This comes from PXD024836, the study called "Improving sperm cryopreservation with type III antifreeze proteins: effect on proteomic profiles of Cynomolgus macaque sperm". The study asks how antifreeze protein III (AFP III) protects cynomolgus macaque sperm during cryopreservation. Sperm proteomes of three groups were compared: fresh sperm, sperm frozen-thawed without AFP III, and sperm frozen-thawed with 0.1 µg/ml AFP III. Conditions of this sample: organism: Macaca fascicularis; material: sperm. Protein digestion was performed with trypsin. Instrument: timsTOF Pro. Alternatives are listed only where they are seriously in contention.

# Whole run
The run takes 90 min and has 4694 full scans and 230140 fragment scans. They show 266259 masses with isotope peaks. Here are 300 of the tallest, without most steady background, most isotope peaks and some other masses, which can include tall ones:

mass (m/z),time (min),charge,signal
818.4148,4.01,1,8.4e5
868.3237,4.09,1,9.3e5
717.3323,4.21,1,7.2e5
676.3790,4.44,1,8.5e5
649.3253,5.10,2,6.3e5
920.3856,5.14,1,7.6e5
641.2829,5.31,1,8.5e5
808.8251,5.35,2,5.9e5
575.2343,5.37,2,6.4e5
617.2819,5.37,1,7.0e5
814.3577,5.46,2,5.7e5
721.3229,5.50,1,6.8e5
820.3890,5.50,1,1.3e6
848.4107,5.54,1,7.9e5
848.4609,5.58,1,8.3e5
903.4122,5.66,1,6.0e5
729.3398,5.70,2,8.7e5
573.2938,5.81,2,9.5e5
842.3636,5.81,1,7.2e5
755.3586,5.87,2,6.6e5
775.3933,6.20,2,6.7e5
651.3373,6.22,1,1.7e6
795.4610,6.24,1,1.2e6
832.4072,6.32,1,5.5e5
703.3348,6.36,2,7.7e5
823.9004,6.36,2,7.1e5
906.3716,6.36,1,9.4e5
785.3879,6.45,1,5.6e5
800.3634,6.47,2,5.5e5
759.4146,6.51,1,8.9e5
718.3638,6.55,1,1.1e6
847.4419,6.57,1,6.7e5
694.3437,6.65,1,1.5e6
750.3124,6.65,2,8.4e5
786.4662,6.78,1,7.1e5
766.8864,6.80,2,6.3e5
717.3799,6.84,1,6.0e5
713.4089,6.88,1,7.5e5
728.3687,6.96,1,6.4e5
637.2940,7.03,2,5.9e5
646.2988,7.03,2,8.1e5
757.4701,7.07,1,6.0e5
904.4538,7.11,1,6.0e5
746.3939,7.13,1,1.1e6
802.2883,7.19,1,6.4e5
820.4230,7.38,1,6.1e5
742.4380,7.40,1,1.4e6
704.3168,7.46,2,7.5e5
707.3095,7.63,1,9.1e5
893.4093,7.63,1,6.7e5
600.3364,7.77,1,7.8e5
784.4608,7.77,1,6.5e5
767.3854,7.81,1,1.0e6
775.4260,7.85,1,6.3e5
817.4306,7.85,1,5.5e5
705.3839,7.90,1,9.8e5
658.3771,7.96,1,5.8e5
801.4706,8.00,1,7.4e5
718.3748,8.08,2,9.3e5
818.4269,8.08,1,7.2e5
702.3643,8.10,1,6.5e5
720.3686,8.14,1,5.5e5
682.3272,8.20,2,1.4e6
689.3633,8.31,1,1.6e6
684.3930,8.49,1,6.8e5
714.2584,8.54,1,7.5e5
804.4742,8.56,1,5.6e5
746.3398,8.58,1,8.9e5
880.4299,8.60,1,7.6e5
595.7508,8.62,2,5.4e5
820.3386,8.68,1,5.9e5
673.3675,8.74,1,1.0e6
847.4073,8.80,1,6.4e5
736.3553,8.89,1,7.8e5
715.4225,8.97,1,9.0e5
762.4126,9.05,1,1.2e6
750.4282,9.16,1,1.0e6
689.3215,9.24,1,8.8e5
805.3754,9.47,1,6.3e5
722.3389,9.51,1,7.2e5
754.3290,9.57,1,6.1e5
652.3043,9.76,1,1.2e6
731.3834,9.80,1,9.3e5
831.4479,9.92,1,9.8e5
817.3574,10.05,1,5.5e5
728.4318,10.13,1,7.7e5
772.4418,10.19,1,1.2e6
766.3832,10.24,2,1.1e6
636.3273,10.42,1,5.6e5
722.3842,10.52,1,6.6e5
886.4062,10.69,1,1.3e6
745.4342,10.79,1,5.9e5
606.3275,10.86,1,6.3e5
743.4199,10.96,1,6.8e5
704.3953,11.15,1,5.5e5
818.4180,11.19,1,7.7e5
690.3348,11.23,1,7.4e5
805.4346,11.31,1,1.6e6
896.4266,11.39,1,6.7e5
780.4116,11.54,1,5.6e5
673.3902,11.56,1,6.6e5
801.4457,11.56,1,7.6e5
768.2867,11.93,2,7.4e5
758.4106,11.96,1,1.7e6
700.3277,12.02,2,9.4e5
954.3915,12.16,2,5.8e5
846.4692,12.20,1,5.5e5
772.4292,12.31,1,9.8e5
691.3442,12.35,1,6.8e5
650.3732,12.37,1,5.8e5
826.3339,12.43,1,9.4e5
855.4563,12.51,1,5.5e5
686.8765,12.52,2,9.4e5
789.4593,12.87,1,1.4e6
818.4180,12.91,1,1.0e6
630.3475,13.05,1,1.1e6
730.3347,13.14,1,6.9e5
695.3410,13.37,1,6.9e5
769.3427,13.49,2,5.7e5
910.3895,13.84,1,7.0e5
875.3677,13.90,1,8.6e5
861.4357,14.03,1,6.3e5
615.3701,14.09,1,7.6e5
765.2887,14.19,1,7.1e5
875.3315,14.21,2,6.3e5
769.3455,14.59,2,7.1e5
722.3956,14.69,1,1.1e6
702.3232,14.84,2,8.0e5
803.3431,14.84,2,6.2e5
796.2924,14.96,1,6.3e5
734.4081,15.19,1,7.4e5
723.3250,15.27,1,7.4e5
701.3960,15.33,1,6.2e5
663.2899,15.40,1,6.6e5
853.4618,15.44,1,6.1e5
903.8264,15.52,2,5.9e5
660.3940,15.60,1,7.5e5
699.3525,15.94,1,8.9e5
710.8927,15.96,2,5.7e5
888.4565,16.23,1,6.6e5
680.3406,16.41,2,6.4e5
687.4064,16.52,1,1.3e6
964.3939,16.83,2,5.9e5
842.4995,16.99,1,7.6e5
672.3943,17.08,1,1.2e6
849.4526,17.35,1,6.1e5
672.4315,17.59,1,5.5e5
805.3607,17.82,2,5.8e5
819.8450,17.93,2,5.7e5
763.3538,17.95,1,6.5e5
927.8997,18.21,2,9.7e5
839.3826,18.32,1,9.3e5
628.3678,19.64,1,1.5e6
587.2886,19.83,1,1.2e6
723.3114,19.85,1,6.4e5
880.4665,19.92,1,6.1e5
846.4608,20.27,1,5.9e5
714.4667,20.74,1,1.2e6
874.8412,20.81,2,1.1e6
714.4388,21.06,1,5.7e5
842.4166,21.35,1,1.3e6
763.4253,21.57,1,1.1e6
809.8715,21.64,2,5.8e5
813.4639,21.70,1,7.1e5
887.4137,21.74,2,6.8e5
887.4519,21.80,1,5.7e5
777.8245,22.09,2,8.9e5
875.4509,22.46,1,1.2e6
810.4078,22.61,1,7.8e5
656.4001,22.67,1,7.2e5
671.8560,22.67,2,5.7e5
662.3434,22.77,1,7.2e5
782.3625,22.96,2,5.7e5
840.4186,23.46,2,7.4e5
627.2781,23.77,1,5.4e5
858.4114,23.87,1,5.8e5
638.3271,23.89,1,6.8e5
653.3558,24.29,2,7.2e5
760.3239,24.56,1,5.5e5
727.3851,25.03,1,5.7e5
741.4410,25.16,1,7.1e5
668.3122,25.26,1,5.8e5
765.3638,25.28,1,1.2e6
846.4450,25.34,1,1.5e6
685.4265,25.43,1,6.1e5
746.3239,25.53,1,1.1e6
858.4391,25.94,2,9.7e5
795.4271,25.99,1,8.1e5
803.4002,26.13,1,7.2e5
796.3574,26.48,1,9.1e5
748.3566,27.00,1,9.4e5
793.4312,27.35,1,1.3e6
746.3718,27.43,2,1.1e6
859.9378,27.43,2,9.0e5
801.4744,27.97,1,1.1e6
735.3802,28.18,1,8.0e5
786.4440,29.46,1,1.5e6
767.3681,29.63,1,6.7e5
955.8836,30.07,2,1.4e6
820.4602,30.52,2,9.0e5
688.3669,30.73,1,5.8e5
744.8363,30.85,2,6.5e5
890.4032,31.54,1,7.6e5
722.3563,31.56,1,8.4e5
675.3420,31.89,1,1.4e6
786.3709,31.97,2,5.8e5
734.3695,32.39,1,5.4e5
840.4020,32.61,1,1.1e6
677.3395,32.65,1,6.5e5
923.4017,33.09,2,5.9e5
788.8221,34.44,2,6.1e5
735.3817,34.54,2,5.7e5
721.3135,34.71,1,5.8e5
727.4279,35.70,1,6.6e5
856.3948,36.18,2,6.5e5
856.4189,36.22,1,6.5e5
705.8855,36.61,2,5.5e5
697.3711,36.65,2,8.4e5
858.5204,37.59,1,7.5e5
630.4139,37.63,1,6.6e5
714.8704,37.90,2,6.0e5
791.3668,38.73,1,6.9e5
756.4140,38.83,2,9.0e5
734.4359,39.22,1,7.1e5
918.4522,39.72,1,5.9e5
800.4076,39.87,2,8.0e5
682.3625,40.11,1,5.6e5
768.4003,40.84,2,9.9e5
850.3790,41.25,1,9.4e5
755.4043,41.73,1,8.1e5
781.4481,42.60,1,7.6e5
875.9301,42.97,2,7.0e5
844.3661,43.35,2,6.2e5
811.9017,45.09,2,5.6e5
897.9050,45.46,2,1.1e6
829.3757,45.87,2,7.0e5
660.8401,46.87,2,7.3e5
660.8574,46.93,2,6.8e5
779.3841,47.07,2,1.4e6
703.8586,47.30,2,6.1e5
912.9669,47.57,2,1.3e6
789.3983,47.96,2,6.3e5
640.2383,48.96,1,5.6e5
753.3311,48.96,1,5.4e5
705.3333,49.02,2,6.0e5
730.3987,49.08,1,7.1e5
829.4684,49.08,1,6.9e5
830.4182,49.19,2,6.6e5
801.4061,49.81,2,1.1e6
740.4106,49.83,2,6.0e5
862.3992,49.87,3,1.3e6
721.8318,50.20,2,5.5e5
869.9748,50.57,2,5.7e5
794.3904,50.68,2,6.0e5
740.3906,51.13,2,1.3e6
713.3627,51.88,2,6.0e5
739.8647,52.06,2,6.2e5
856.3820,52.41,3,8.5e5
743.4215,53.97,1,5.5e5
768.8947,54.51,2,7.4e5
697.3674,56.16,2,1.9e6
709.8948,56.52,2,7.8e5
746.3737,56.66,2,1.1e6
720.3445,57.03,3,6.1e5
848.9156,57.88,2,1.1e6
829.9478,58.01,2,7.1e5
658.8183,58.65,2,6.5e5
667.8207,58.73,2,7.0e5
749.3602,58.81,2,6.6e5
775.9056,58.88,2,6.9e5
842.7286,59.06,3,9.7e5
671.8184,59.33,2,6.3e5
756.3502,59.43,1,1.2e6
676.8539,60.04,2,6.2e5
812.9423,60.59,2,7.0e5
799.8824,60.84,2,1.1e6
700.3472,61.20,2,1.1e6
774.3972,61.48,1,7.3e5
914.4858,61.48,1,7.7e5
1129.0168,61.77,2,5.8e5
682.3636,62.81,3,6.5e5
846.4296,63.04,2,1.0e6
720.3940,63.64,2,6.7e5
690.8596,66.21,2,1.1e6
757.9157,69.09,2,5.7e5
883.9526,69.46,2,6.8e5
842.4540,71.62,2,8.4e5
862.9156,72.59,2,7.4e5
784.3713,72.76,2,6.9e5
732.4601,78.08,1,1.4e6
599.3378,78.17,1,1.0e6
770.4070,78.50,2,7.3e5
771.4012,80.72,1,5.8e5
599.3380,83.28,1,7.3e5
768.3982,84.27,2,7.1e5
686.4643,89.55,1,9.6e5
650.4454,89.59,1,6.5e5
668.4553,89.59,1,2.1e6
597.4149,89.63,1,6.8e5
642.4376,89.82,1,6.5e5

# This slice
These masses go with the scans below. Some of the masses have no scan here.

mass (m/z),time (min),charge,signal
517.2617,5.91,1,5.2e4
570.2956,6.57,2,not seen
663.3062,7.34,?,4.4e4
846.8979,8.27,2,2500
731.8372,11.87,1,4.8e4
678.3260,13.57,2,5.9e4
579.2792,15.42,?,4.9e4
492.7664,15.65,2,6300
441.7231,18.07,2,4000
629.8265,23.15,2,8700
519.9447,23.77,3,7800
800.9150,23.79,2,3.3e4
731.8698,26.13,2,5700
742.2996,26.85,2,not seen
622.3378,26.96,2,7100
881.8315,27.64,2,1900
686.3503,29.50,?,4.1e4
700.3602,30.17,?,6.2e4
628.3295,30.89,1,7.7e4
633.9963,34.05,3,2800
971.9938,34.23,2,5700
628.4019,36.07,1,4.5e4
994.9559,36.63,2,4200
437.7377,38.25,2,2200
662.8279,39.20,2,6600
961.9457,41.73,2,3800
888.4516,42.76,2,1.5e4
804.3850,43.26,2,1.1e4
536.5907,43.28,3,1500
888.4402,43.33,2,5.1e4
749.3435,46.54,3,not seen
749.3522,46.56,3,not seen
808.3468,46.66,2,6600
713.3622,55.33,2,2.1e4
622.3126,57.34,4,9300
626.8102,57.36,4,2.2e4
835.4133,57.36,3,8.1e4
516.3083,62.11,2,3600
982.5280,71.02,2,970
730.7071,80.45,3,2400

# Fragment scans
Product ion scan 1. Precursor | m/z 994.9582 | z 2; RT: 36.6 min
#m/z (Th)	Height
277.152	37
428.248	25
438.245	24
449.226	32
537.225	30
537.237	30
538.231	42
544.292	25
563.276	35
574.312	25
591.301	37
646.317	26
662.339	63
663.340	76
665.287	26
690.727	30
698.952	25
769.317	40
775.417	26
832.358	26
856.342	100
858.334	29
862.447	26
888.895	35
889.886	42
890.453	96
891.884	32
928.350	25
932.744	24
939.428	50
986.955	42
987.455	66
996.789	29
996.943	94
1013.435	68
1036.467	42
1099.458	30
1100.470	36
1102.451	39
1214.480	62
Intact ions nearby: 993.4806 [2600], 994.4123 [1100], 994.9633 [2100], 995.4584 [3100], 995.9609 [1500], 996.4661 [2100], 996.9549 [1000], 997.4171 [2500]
Annotation:
b4: 428.248
y4: 537.237
b5: 591.301
b6: 662.339
y6: 769.317
b7: 775.417
y7: 856.342
y16²⁺: 888.895
b8: 890.453
y10: 1099.458
y10+i: 1100.470
y11: 1214.480
Possible peptides:
1. LVNTYALDSGVSTMNEM[+15.9949]K	75%
2. LVNTYALDSGVSTM[+15.9949]NEMK	15%

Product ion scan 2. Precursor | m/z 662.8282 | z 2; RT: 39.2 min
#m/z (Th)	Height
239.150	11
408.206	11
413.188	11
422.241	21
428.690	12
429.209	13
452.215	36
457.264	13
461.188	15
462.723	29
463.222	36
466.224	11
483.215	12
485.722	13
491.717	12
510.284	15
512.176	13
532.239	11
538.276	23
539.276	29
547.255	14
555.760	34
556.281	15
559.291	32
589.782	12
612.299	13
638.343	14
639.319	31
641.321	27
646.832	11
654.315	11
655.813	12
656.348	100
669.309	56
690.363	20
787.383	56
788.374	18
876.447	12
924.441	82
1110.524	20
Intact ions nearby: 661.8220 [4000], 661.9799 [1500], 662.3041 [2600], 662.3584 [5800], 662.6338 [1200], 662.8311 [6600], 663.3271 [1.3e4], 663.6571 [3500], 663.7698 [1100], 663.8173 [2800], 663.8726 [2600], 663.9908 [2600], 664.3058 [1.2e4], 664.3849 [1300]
Annotation:
internal HFQ: 413.188
y3: 422.241
b7²⁺: 452.215
y7²⁺: 462.723
b4: 538.276
y8-NH3²⁺: 547.255
y8²⁺: 555.760
y4: 559.291
b9²⁺: 589.782
y9²⁺: 612.299
y5-NH3: 639.319
p-NH3²⁺: 654.315
y5: 656.348
b5: 669.309
y6: 787.383
y7: 924.441
y8: 1110.524
Possible peptides:
1. TLWHMPHFQK	99%

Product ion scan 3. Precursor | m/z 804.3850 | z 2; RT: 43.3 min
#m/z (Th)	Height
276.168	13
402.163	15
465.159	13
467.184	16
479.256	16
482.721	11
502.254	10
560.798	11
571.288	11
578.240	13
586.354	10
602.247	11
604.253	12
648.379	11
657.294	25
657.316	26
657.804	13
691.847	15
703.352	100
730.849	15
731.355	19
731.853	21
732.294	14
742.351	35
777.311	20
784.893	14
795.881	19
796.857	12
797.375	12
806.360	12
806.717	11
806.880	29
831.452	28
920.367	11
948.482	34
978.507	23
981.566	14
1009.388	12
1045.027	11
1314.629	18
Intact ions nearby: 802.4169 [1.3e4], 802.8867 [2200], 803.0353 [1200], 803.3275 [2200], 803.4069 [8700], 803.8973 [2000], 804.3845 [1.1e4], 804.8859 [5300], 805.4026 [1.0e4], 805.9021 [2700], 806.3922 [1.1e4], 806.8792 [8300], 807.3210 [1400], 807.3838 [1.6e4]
Annotation:
b4: 467.184
y9²⁺: 571.288
y11²⁺: 657.316
y6: 703.352
y12²⁺: 730.849
y12²⁺+i: 731.355
y12²⁺+2i: 731.853
b6: 777.311
p-NH3²⁺: 795.881
y7: 831.452
y8: 978.507
Possible peptides:
1. FFGDYFKPESDKK	99%

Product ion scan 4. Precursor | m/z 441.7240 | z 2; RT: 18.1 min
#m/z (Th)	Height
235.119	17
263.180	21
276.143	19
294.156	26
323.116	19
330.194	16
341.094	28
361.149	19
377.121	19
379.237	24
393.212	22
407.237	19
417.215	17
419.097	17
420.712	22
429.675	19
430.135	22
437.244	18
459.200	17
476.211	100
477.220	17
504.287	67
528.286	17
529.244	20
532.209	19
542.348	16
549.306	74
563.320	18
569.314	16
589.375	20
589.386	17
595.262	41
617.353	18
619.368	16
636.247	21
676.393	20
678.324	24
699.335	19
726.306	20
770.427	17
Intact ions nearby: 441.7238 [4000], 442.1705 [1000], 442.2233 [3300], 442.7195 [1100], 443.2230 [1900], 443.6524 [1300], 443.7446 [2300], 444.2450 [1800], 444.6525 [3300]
Annotation: no ion series assigned
Possible peptides: none found

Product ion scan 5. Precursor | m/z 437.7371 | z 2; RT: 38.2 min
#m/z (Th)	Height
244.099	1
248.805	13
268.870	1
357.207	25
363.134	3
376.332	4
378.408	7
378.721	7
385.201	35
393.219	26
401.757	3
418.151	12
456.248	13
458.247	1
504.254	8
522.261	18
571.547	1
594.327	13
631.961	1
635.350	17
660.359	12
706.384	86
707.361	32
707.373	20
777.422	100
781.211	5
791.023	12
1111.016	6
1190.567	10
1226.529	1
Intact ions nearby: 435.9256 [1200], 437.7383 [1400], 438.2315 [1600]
Annotation:
y3: 393.219
y4-H2O: 504.254
y4: 522.261
y5: 635.350
y6: 706.384
y7: 777.422
Possible peptides:
1. PAALEAFR	99%

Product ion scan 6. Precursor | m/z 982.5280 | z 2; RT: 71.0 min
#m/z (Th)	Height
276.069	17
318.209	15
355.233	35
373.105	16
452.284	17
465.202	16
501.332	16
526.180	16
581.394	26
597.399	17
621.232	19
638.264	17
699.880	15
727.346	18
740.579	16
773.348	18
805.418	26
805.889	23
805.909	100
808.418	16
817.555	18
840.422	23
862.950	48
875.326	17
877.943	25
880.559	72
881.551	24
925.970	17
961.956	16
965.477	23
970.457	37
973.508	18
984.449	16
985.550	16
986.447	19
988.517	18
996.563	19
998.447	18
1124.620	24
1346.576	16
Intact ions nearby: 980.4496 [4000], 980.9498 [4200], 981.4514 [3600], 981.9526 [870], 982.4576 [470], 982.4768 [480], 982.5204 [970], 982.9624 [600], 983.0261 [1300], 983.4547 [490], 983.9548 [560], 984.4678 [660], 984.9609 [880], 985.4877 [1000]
Annotation:
b3: 355.233
b4: 452.284
y5: 597.399
b6: 727.346
y14²⁺: 805.418
b7: 840.422
y8: 880.559
y16²⁺: 925.970
p-H2O²⁺: 973.508
y10: 1124.620
Possible peptides:
1. LQLPDC[+57.0215]IEDPVSPIVLR	90%

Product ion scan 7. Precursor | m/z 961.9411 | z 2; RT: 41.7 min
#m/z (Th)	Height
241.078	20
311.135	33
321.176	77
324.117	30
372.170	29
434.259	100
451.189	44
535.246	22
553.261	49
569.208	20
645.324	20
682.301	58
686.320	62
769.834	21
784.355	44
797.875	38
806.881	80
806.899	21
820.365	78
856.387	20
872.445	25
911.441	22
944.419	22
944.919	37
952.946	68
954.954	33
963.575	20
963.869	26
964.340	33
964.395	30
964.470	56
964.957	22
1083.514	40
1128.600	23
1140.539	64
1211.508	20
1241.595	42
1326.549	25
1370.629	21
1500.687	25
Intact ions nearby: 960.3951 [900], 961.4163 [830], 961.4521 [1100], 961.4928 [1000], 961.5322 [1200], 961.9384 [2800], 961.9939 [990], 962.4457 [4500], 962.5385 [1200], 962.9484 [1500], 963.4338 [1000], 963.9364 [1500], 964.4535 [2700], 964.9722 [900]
Annotation:
b2: 311.135
y3: 321.176
internal LEE: 372.170
y4: 434.259
b4-H2O: 535.246
b4: 553.261
b5: 682.301
y15-H2O²⁺: 797.875
y15²⁺: 806.881
p-H2O²⁺: 952.946
y10: 1083.514
y11: 1140.539
y12: 1241.595
b12: 1326.549
y13: 1370.629
Possible peptides:
1. YFLEETGPNSTSYLSSK	99%

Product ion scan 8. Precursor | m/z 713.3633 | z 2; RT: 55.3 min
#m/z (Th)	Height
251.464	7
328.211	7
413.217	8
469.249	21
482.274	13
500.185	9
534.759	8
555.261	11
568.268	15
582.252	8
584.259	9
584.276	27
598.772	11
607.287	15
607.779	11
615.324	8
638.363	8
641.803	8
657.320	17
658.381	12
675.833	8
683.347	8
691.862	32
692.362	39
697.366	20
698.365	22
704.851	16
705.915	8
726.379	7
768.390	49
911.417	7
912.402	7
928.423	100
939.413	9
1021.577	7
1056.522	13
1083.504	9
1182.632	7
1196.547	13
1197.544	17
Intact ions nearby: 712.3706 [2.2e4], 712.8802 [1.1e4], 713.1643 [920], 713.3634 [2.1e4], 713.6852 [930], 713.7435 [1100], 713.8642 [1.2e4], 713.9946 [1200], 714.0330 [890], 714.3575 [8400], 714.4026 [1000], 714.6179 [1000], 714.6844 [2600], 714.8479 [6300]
Annotation:
b7-NH3²⁺: 413.217
y3: 469.249
y4: 584.276
y9-NH3²⁺: 598.772
y9²⁺: 607.287
y5: 697.366
p-NH3²⁺: 704.851
y6: 768.390
y7: 928.423
y9-NH3: 1196.547
y9-NH3+i: 1197.544
Possible peptides:
1. LVNK[+43.0058]C[+57.0215]ALDFFR	80%

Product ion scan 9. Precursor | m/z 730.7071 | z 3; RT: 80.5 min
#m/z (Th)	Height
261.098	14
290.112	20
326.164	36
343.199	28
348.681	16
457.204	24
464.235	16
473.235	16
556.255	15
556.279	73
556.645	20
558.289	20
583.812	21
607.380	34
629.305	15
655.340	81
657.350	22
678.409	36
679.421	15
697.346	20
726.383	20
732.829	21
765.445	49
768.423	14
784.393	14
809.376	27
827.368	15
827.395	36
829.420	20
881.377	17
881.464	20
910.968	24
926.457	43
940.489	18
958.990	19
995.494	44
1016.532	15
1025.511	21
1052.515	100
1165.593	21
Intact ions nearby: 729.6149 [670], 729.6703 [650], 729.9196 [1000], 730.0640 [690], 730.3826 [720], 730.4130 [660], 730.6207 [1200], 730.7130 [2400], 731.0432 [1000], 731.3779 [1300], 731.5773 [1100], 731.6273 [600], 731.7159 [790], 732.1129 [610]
Annotation:
internal PVEM: 457.204
internal PVEMV: 556.279
y5: 607.380
internal PVEMVV: 655.340
y6: 678.409
y7: 765.445
b8-H2O: 809.376
b8: 827.395
b9: 926.457
y9: 995.494
b10: 1025.511
y10: 1052.515
y11: 1165.593
Possible peptides:
1. AEGIPVEMVVIGDDSAFTVLK	90%

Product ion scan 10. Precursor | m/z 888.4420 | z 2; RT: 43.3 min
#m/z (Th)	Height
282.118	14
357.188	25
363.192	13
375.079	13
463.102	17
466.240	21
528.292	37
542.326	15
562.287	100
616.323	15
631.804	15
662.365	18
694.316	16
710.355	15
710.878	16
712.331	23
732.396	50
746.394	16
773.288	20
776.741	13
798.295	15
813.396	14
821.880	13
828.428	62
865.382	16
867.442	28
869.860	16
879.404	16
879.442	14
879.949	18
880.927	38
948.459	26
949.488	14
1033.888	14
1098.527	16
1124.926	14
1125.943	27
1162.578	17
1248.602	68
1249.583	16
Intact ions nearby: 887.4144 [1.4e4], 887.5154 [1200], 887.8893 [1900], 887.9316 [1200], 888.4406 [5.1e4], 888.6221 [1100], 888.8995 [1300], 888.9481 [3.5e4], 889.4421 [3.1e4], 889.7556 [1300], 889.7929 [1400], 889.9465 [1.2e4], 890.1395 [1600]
Annotation:
b3: 357.188
y3: 363.192
b4: 528.292
y5: 562.287
y13²⁺: 710.355
b6-NH3: 712.331
y7: 732.396
b7: 828.428
p-H2O²⁺: 879.442
p-H2O²⁺+i: 879.949
y9: 948.459
y12: 1248.602
Possible peptides:
1. GWLK[+43.0058]SNVSEAVAQSTR	40%

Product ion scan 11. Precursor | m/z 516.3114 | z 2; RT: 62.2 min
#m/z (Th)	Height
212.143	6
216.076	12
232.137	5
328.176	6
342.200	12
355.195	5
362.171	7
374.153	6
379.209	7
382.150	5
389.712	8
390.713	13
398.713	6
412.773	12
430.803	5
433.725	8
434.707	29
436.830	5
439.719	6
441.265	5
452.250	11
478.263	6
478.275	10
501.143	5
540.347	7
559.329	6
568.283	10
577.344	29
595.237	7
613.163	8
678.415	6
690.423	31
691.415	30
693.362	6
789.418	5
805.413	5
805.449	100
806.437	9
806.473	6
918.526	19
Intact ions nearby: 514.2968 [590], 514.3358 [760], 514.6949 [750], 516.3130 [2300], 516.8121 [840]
Annotation:
y2: 232.137
b3: 342.200
y3: 379.209
internal LDLV: 441.265
y4: 478.275
y5: 577.344
y6: 690.423
y7: 805.449
y8: 918.526
Possible peptides:
1. LLDLVVFGR	99%

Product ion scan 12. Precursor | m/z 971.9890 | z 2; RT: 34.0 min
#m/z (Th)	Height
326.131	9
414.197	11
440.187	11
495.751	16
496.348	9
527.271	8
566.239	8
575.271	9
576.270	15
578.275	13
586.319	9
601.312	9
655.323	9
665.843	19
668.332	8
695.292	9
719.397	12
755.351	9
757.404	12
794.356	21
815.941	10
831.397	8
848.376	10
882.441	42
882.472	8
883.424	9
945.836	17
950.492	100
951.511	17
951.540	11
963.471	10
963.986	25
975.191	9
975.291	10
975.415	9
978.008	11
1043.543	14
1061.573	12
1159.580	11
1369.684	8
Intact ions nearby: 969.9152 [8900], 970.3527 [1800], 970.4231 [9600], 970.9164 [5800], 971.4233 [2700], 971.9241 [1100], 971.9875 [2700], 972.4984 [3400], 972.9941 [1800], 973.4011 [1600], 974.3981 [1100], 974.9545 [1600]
Annotation: no ion series assigned
Possible peptides: no reliable match

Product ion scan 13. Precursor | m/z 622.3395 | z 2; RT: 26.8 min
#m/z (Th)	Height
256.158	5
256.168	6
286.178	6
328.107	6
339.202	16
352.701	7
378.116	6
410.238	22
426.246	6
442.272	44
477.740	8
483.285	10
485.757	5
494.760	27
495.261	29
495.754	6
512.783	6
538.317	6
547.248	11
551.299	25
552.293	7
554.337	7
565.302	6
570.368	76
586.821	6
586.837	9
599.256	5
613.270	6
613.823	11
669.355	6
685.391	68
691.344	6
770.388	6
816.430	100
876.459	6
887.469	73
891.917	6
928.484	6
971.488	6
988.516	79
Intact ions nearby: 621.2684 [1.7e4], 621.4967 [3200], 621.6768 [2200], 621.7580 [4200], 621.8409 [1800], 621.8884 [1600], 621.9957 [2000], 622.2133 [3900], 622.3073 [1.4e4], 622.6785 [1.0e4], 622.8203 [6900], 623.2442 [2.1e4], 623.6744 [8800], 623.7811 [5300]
Annotation:
b4-H2O: 339.202
b5-H2O: 410.238
y4: 442.272
y9-H2O²⁺: 485.757
y9²⁺: 494.760
y9²⁺+i: 495.261
y10²⁺: 551.299
y5: 570.368
y11²⁺: 586.821
p-NH3²⁺: 613.823
y6: 685.391
y7: 816.430
y8: 887.469
y9-NH3: 971.488
y9: 988.516
Possible peptides:
1. AALTAMDKPLGR	99%

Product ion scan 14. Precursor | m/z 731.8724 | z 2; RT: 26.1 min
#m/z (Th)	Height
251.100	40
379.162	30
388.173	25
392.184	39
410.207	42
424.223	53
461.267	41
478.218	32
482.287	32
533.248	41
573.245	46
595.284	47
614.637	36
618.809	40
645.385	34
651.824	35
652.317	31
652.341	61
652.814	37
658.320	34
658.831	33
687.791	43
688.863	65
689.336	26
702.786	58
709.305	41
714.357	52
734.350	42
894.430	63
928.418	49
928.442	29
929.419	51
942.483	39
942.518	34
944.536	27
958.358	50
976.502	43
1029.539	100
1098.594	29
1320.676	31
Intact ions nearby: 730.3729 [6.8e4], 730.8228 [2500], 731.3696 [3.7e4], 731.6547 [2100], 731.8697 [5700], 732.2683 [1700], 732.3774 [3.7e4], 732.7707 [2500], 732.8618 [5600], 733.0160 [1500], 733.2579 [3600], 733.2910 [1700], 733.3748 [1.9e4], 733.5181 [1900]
Annotation:
y4: 461.267
y6: 645.385
y12-H2O²⁺: 651.824
y12-NH3²⁺: 652.317
y12-NH3²⁺+i: 652.814
y9: 942.518
y10: 1029.539
y12: 1320.676
Possible peptides:
1. AAQYSPEALASVQK	85%

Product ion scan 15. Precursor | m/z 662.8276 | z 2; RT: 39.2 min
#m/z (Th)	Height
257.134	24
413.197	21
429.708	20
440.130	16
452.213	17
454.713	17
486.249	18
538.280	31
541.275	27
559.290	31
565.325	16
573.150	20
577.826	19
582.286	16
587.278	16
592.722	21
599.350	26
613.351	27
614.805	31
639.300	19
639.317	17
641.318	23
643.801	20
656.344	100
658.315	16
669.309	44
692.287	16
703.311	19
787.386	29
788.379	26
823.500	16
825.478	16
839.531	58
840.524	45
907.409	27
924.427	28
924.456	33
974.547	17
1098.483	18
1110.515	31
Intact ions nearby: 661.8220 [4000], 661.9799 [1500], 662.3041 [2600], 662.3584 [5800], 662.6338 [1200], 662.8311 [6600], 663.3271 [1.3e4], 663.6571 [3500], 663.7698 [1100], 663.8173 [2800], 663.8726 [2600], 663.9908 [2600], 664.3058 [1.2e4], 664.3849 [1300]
The same precursor as scan 2 and at about the same time. The peaks in common include scan 2's b4, b5, b7²⁺, y4, y5, y6, y7 and y8.
Annotation:
b7²⁺: 452.213
b4: 538.280
y4: 559.290
y5-NH3: 639.317
a5: 641.318
y5: 656.344
b5: 669.309
y6: 787.386
y7-NH3: 907.409
y7: 924.427
y8: 1110.515
Possible peptides:
1. TLWHMPHFQK	99%

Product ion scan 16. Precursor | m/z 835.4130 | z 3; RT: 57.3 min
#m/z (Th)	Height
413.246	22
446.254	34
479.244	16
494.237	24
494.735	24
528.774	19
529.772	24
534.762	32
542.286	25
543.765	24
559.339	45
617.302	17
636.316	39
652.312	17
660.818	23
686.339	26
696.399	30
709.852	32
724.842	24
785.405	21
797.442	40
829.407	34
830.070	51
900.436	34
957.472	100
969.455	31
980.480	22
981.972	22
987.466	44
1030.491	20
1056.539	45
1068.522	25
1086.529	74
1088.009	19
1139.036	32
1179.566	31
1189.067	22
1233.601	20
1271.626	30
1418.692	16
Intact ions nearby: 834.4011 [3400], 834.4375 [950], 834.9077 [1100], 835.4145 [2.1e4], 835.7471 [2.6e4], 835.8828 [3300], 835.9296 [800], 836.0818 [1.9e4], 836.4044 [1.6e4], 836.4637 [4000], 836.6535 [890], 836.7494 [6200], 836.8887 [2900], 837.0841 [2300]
Annotation:
b4: 413.246
y4: 446.254
y8²⁺: 479.244
b10²⁺: 494.237
b10²⁺+i: 494.735
y9²⁺: 528.774
b11-H2O²⁺: 534.762
b5: 542.286
b11²⁺: 543.765
y5: 559.339
b12²⁺: 617.302
y11²⁺: 636.316
b13-NH3²⁺: 652.312
b13²⁺: 660.818
b7: 686.339
y6: 696.399
y12²⁺: 709.852
b14²⁺: 724.842
b8: 785.405
y7: 797.442
p-H2O³⁺: 829.407
b9: 900.436
y8: 957.472
b10-H2O: 969.455
y18²⁺: 981.972
b10: 987.466
y9: 1056.539
b11-H2O: 1068.522
b11: 1086.529
y21²⁺: 1139.036
b22²⁺: 1179.566
b12: 1233.601
y11: 1271.626
y12: 1418.692
Possible peptides:
1. KVNAEGSVDSVFSQVC[+57.0215]THLDALK	99%

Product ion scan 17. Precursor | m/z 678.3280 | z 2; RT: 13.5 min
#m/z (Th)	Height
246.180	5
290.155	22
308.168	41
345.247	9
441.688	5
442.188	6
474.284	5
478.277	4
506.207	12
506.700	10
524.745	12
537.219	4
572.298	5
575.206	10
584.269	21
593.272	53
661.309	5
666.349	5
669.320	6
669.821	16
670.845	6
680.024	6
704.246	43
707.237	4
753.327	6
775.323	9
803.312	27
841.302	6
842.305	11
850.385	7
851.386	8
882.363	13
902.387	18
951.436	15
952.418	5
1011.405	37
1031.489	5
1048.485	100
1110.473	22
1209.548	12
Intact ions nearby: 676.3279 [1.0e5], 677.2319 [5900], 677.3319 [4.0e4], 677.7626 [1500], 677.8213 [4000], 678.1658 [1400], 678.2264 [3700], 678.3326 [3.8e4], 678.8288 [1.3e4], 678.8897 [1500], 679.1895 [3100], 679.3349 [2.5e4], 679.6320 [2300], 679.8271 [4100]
Annotation:
y2: 246.180
b3-H2O: 290.155
b3: 308.168
y3: 345.247
b8²⁺: 441.688
y4: 474.284
b9²⁺: 506.207
y9²⁺: 524.745
internal PTC[+57.0215]SE: 575.206
y10-H2O²⁺: 584.269
y10²⁺: 593.272
p-H2O²⁺: 669.320
p-NH3²⁺: 669.821
internal PTC[+57.0215]SEE: 704.246
b7: 753.327
y7: 850.385
b8: 882.363
y8: 951.436
b9: 1011.405
y9: 1048.485
b10: 1110.473
b11: 1209.548
Possible peptides:
1. GIHPTC[+57.0215]SEEVVK	99%

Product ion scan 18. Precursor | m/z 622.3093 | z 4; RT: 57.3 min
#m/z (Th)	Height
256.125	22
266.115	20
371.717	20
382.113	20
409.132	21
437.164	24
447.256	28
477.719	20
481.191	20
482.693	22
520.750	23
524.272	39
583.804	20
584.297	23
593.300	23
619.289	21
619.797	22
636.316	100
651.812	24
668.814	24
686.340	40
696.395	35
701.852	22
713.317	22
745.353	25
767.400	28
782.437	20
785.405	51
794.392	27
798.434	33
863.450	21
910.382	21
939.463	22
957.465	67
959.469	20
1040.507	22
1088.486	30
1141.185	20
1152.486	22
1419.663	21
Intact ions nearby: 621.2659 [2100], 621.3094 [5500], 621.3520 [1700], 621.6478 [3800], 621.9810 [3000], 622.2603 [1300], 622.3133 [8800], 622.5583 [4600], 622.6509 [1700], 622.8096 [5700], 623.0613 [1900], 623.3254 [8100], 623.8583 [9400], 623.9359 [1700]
Annotation:
b5-H2O: 524.272
y11²⁺: 636.316
b13²⁺: 651.812
b7: 686.340
y6: 696.395
b8-H2O: 767.400
b8: 785.405
y8-H2O: 939.463
y8: 957.465
Possible peptides:
1. KVNAEGSVDS[-18.0106]VFSQVC[+57.0215]THLDALK	20%
2. KVNAEGSVD[-18.0106]SVFSQVC[+57.0215]THLDALK	20%

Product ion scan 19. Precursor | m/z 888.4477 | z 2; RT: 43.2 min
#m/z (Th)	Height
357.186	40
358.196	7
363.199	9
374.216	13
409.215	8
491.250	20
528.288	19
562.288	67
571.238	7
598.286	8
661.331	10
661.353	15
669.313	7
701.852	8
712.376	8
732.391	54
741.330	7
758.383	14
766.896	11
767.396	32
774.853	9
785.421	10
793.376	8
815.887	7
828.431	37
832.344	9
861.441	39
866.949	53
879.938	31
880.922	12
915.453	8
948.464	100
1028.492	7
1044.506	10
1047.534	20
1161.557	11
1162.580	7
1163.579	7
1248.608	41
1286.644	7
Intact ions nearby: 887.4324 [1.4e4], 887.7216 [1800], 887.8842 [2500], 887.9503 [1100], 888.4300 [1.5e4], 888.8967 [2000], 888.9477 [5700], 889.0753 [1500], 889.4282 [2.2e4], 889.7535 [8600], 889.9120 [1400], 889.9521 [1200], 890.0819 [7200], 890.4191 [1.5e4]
Annotation:
b3: 357.186
y3: 363.199
y4: 491.250
b4: 528.288
y5: 562.288
b5-NH3: 598.286
y6: 661.353
y13-NH3²⁺: 701.852
y7: 732.391
y14-NH3²⁺: 758.383
y14²⁺: 766.896
b7: 828.431
y8: 861.441
p-NH3²⁺: 879.938
b8: 915.453
y9: 948.464
b9: 1044.506
y10: 1047.534
y11: 1161.557
y12: 1248.608
Possible peptides:
1. GWLK[+43.0058]SNVSEAVAQSTR	90%

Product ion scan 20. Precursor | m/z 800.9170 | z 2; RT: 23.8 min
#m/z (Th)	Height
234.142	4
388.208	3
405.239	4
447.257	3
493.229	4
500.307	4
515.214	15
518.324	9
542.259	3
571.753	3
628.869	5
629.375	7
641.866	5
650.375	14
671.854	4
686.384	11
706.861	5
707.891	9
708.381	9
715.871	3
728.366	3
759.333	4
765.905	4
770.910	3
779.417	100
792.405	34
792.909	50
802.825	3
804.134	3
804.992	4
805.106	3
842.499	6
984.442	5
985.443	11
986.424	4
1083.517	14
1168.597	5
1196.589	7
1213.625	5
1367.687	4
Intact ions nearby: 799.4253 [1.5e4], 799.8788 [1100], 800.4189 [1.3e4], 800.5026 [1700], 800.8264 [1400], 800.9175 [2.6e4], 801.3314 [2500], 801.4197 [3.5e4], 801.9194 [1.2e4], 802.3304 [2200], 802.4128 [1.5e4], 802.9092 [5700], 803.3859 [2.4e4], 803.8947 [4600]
Annotation:
y2: 234.142
y3: 405.239
y4-H2O: 500.307
b5: 515.214
y4: 518.324
b10²⁺: 542.259
y11-NH3²⁺: 641.866
y11²⁺: 650.375
y12²⁺: 707.891
b7: 759.333
p-NH3²⁺: 792.405
p-NH3²⁺+i: 792.909
y7: 842.499
b9: 984.442
b10: 1083.517
a11: 1168.597
b11: 1196.589
b12: 1367.687
Possible peptides:
1. ADDGRPFPQVIK[+43.0058]SK	90%

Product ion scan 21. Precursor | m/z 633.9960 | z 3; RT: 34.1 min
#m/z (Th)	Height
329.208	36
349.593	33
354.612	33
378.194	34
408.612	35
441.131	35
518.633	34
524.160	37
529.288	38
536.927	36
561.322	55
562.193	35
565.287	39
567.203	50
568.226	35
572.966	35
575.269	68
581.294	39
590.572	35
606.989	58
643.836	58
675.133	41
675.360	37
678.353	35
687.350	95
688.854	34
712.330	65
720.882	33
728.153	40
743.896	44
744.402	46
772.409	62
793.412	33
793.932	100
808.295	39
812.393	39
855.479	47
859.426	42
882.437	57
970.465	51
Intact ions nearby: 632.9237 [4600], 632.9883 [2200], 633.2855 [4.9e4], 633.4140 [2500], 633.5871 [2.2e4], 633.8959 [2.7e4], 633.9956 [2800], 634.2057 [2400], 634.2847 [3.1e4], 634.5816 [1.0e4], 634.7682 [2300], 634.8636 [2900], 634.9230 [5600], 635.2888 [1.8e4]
Annotation:
y14³⁺: 529.288
y5: 575.269
y11²⁺: 643.836
y12-H2O²⁺: 678.353
y12²⁺: 687.350
y6: 712.330
y13²⁺: 743.896
y13²⁺+i: 744.402
y14²⁺: 793.412
b8: 855.479
y8: 882.437
Possible peptides:
1. ANEVISKLYAVHQEGNK	90%

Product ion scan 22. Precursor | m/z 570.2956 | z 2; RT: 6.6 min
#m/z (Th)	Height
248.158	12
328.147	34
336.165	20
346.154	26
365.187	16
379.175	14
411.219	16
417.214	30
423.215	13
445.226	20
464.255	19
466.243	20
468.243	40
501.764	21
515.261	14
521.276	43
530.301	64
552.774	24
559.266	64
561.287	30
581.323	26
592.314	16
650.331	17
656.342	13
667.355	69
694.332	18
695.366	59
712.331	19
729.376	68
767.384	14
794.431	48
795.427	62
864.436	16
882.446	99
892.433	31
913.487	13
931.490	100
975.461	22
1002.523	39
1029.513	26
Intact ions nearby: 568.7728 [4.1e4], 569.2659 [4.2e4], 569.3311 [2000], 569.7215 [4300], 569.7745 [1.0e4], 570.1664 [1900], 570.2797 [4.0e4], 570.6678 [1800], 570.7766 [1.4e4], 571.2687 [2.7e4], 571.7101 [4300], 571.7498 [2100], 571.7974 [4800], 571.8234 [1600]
Annotation:
y2: 248.158
b3-H2O: 328.147
b3: 346.154
b7²⁺: 365.187
y3: 411.219
b4: 445.226
internal HVNL: 464.255
y8²⁺: 466.243
y4: 468.243
y9²⁺: 501.764
b5: 559.266
p-H2O²⁺: 561.287
y5: 581.323
y6: 695.366
b7: 729.376
y7: 794.431
a8: 864.436
b8: 892.433
y8-H2O: 913.487
y8: 931.490
b9-H2O: 975.461
y9: 1002.523
Possible peptides:
1. HAHVNLGYTK	99%

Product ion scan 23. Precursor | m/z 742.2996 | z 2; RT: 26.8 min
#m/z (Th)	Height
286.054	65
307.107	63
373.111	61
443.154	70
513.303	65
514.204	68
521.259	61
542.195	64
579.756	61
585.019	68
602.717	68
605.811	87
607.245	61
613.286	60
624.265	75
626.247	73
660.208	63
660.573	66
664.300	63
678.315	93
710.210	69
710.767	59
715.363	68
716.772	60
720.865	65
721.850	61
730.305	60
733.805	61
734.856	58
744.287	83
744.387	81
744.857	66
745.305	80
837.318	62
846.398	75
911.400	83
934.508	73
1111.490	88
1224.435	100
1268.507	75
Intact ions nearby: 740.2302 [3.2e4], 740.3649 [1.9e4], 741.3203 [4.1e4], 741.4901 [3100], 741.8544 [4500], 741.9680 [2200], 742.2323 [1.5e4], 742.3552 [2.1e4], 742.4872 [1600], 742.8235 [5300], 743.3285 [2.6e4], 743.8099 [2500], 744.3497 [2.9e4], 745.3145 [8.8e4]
Annotation:
p-NH3²⁺: 733.805
y11: 1268.507
Possible peptides:
1. SQC[+57.0215]GC[+57.0215]LHPAGSYF	60%

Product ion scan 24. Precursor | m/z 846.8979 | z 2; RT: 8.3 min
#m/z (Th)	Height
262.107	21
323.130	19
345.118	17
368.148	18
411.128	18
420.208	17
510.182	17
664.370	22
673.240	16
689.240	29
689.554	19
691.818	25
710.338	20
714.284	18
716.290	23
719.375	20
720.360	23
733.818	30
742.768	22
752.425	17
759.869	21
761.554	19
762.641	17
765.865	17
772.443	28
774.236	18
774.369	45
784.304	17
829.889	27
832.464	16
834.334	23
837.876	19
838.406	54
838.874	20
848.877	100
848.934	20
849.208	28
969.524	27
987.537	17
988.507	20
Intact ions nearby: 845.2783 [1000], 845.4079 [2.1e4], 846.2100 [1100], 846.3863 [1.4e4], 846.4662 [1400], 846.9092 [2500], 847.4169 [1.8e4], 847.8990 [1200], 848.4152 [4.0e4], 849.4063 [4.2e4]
Annotation:
y13²⁺: 733.818
b7: 772.443
y7: 834.334
p-NH3²⁺: 838.406
b9-H2O: 969.524
b9: 987.537
Possible peptides:
1. LLGTHLHSQPSC[+57.0215]SQQ	60%

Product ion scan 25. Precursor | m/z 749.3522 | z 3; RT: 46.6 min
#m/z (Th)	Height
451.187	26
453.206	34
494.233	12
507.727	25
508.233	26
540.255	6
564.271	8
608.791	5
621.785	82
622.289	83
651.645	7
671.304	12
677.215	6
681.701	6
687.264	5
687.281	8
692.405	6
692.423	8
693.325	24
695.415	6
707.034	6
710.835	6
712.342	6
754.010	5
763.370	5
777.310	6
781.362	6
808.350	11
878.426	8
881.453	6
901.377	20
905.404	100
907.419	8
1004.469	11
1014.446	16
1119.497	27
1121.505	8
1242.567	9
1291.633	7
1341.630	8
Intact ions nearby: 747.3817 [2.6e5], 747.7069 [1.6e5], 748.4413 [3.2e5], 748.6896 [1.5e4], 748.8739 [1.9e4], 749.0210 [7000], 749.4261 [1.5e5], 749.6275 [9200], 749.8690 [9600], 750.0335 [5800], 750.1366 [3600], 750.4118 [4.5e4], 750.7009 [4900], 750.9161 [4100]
Annotation:
b7²⁺: 451.187
y8²⁺: 453.206
b8²⁺: 507.727
b8²⁺+i: 508.233
b9²⁺: 564.271
b10²⁺: 621.785
b10²⁺+i: 622.289
b5: 687.281
y6: 693.325
b12-H2O²⁺: 710.835
y7: 808.350
b7: 901.377
y8: 905.404
y9: 1004.469
b8: 1014.446
y10: 1119.497
b10: 1242.567
b11: 1341.630
Possible peptides:
1. DRHDYVDLIDVPDSYNGPR	90%

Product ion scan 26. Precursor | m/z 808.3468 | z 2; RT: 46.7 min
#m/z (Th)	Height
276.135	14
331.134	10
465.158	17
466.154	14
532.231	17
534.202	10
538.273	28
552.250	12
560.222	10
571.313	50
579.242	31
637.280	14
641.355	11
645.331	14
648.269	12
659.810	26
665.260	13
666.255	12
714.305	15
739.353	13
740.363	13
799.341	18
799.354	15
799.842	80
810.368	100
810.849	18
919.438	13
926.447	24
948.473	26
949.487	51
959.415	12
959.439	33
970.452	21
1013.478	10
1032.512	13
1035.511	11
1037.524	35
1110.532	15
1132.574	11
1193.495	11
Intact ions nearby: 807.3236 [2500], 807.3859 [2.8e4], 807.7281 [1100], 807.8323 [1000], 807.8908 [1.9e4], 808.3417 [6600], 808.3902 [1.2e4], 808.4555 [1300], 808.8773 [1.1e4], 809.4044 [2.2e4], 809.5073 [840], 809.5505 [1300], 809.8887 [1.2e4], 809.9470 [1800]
Annotation:
b2: 276.135
p-H2O²⁺: 799.354
p-NH3²⁺: 799.842
y9: 1193.495
Possible peptides:
1. QFFDC[+57.0215]GHWYDLK	60%

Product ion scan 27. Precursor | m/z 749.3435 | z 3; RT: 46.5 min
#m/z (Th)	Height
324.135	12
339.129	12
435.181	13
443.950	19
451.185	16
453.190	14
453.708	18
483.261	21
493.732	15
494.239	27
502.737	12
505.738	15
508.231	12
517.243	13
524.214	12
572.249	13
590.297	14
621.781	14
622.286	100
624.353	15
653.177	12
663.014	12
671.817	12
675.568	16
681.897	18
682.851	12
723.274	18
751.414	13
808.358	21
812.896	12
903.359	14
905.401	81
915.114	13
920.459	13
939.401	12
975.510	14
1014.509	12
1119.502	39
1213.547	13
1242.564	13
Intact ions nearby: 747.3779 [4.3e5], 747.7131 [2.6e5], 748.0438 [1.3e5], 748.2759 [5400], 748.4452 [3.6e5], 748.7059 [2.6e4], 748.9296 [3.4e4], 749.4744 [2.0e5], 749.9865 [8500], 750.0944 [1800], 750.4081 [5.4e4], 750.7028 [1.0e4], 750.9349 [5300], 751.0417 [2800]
The same precursor as scan 25 and at about the same time. Recurring here: that scan's b7²⁺, b10, b10²⁺, y7, y8 and y10.
Annotation:
b7²⁺: 451.185
y9-H2O²⁺: 493.732
y9²⁺: 502.737
b4: 524.214
internal RHDY: 572.249
b10²⁺: 621.781
y7: 808.358
y8: 905.401
y10: 1119.502
b10: 1242.564
Possible peptides:
1. DRHDYVDLIDVPDSYNGPR	90%

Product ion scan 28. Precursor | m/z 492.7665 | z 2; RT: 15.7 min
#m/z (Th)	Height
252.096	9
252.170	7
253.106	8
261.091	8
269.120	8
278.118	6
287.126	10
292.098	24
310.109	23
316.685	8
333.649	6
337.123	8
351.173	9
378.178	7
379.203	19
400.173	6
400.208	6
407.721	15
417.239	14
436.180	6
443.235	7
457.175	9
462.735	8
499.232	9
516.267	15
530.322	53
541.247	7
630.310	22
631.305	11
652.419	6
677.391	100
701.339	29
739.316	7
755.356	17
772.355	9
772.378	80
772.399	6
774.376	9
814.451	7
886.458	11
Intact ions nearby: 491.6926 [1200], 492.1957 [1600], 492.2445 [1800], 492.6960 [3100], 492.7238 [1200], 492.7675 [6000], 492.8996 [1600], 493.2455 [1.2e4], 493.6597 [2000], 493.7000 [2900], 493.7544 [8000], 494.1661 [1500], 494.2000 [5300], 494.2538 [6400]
Annotation:
y6²⁺: 351.173
y7-NH3²⁺: 378.178
y3: 379.203
y8²⁺: 443.235
y4-NH3: 499.232
y4: 516.267
y5: 630.310
y6: 701.339
y7-NH3: 755.356
y7: 772.378
Possible peptides:
1. VLAANHFGR	99%

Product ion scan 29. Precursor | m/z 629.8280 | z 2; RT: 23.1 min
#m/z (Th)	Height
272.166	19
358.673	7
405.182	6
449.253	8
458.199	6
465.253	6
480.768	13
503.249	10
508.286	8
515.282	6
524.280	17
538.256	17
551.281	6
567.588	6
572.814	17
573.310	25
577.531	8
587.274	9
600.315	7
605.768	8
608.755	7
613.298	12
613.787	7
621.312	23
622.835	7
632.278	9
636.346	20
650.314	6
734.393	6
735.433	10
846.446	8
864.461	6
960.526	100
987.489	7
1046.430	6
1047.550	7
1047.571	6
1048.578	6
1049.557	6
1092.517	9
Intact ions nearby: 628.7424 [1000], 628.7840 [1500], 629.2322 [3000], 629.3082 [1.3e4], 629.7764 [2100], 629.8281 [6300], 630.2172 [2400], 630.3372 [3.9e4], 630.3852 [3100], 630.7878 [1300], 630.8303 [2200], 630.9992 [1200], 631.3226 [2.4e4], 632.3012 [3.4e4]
Annotation:
y2: 272.166
y5: 503.249
b5: 600.315
p-NH3²⁺: 621.312
b9: 987.489
Possible peptides:
1. QVSRERSGSPR	50%

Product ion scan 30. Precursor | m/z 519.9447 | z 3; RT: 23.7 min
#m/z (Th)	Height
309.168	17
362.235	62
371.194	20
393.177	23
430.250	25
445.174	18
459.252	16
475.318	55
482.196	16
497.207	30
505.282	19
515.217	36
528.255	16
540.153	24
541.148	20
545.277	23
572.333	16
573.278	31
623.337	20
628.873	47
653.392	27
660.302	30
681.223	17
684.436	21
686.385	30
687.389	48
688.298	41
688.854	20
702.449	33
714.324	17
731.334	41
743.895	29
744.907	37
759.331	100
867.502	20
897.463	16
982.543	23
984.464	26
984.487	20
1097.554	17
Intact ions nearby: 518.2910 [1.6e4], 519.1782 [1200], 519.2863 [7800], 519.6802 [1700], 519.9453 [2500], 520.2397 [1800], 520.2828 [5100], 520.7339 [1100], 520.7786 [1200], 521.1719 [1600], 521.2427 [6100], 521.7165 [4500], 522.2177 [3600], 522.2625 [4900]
Against scan 20, the neutral mass is about 43.01 Da lighter. Shared peaks include scan 20's b5, b7 and b9. Moved by the same mass, divided by the ion's charge: scan 20's y3 to 362.235, y4 to 475.318, y11²⁺ to 628.873, y12²⁺ to 686.385.
Annotation:
y3: 362.235
y4: 475.318
b5-H2O: 497.207
b5: 515.217
y11²⁺: 628.873
internal PQVIKS: 653.392
y6-H2O: 684.436
y12²⁺: 686.385
y6: 702.449
y13²⁺: 743.895
b7: 759.331
b9: 984.464
Possible peptides:
1. ADDGRPFPQVIKSK	99%

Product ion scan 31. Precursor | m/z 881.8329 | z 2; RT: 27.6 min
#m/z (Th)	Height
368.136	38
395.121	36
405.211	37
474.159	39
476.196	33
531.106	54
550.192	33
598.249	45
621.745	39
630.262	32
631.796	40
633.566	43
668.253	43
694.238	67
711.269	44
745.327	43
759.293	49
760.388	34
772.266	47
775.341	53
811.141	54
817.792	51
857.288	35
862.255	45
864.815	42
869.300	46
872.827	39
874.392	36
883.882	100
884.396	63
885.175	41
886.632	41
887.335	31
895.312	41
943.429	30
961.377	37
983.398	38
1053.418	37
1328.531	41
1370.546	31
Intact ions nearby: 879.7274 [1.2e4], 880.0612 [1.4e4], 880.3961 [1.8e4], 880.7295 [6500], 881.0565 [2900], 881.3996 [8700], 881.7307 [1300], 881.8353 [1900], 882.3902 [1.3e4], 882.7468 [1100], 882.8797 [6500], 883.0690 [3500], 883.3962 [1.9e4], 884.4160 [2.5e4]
Annotation:
b5-H2O: 474.159
b7-H2O: 694.238
p-H2O²⁺: 872.827
y12: 1328.531
Possible peptides:
1. TSDMGGYATC[+57.0215]HDFTEA	60%

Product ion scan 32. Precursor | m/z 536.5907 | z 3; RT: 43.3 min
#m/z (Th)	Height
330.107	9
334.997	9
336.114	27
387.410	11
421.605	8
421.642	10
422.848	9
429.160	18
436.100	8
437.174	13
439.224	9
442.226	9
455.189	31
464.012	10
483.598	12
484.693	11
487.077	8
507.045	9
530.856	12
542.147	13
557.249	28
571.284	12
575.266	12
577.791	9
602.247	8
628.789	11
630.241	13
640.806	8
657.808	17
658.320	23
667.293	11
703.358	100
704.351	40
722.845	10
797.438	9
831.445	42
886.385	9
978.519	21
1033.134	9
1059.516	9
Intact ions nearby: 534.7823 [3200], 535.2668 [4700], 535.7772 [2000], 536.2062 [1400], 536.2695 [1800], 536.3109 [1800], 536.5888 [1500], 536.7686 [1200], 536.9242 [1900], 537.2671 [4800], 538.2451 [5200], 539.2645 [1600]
The same neutral mass as scan 3, at another charge and at about the same time. Shared peaks include scan 3's y6, y7 and y8.
Annotation:
internal PESD: 429.160
internal KPES: 442.226
b9-H2O²⁺: 557.249
b11²⁺: 667.293
y6: 703.358
y7: 831.445
y8: 978.519
Possible peptides:
1. FFGDYFKPESDKK	70%

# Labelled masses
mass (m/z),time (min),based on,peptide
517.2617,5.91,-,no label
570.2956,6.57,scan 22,HAHVNLGYTK
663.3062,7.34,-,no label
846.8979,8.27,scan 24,LLGTHLHSQPSC[+57.0215]SQQ (uncertain)
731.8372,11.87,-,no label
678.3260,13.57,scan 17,GIHPTC[+57.0215]SEEVVK
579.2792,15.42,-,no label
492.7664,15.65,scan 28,VLAANHFGR
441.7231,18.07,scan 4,no label
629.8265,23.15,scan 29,QVSRERSGSPR (uncertain)
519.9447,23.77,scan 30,ADDGRPFPQVIKSK
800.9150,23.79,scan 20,ADDGRPFPQVIK[+43.0058]SK
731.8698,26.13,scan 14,AAQYSPEALASVQK
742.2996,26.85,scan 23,SQC[+57.0215]GC[+57.0215]LHPAGSYF (uncertain)
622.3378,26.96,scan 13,AALTAMDKPLGR
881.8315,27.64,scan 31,TSDMGGYATC[+57.0215]HDFTEA (uncertain)
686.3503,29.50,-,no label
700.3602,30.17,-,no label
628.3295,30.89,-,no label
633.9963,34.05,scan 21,ANEVISKLYAVHQEGNK
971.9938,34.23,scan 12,no label
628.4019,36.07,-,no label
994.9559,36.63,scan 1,LVNTYALDSGVSTMNEM[+15.9949]K (site uncertain)
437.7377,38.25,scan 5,PAALEAFR
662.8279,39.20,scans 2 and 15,TLWHMPHFQK
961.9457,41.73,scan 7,YFLEETGPNSTSYLSSK
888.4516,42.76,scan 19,GWLK[+43.0058]SNVSEAVAQSTR
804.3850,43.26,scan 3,FFGDYFKPESDKK
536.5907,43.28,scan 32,FFGDYFKPESDKK (uncertain)
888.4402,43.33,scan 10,GWLK[+43.0058]SNVSEAVAQSTR (only a guess)
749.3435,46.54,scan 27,DRHDYVDLIDVPDSYNGPR
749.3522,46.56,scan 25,DRHDYVDLIDVPDSYNGPR
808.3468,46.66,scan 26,QFFDC[+57.0215]GHWYDLK (uncertain)
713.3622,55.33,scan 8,LVNK[+43.0058]C[+57.0215]ALDFFR (uncertain)
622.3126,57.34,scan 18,KVNAEGSVDS[-18.0106]VFSQVC[+57.0215]THLDALK (only a guess)
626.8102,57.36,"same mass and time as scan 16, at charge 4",KVNAEGSVDSVFSQVC[+57.0215]THLDALK
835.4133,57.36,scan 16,KVNAEGSVDSVFSQVC[+57.0215]THLDALK
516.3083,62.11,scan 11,LLDLVVFGR
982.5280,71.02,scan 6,LQLPDC[+57.0215]IEDPVSPIVLR
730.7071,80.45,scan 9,AEGIPVEMVVIGDDSAFTVLK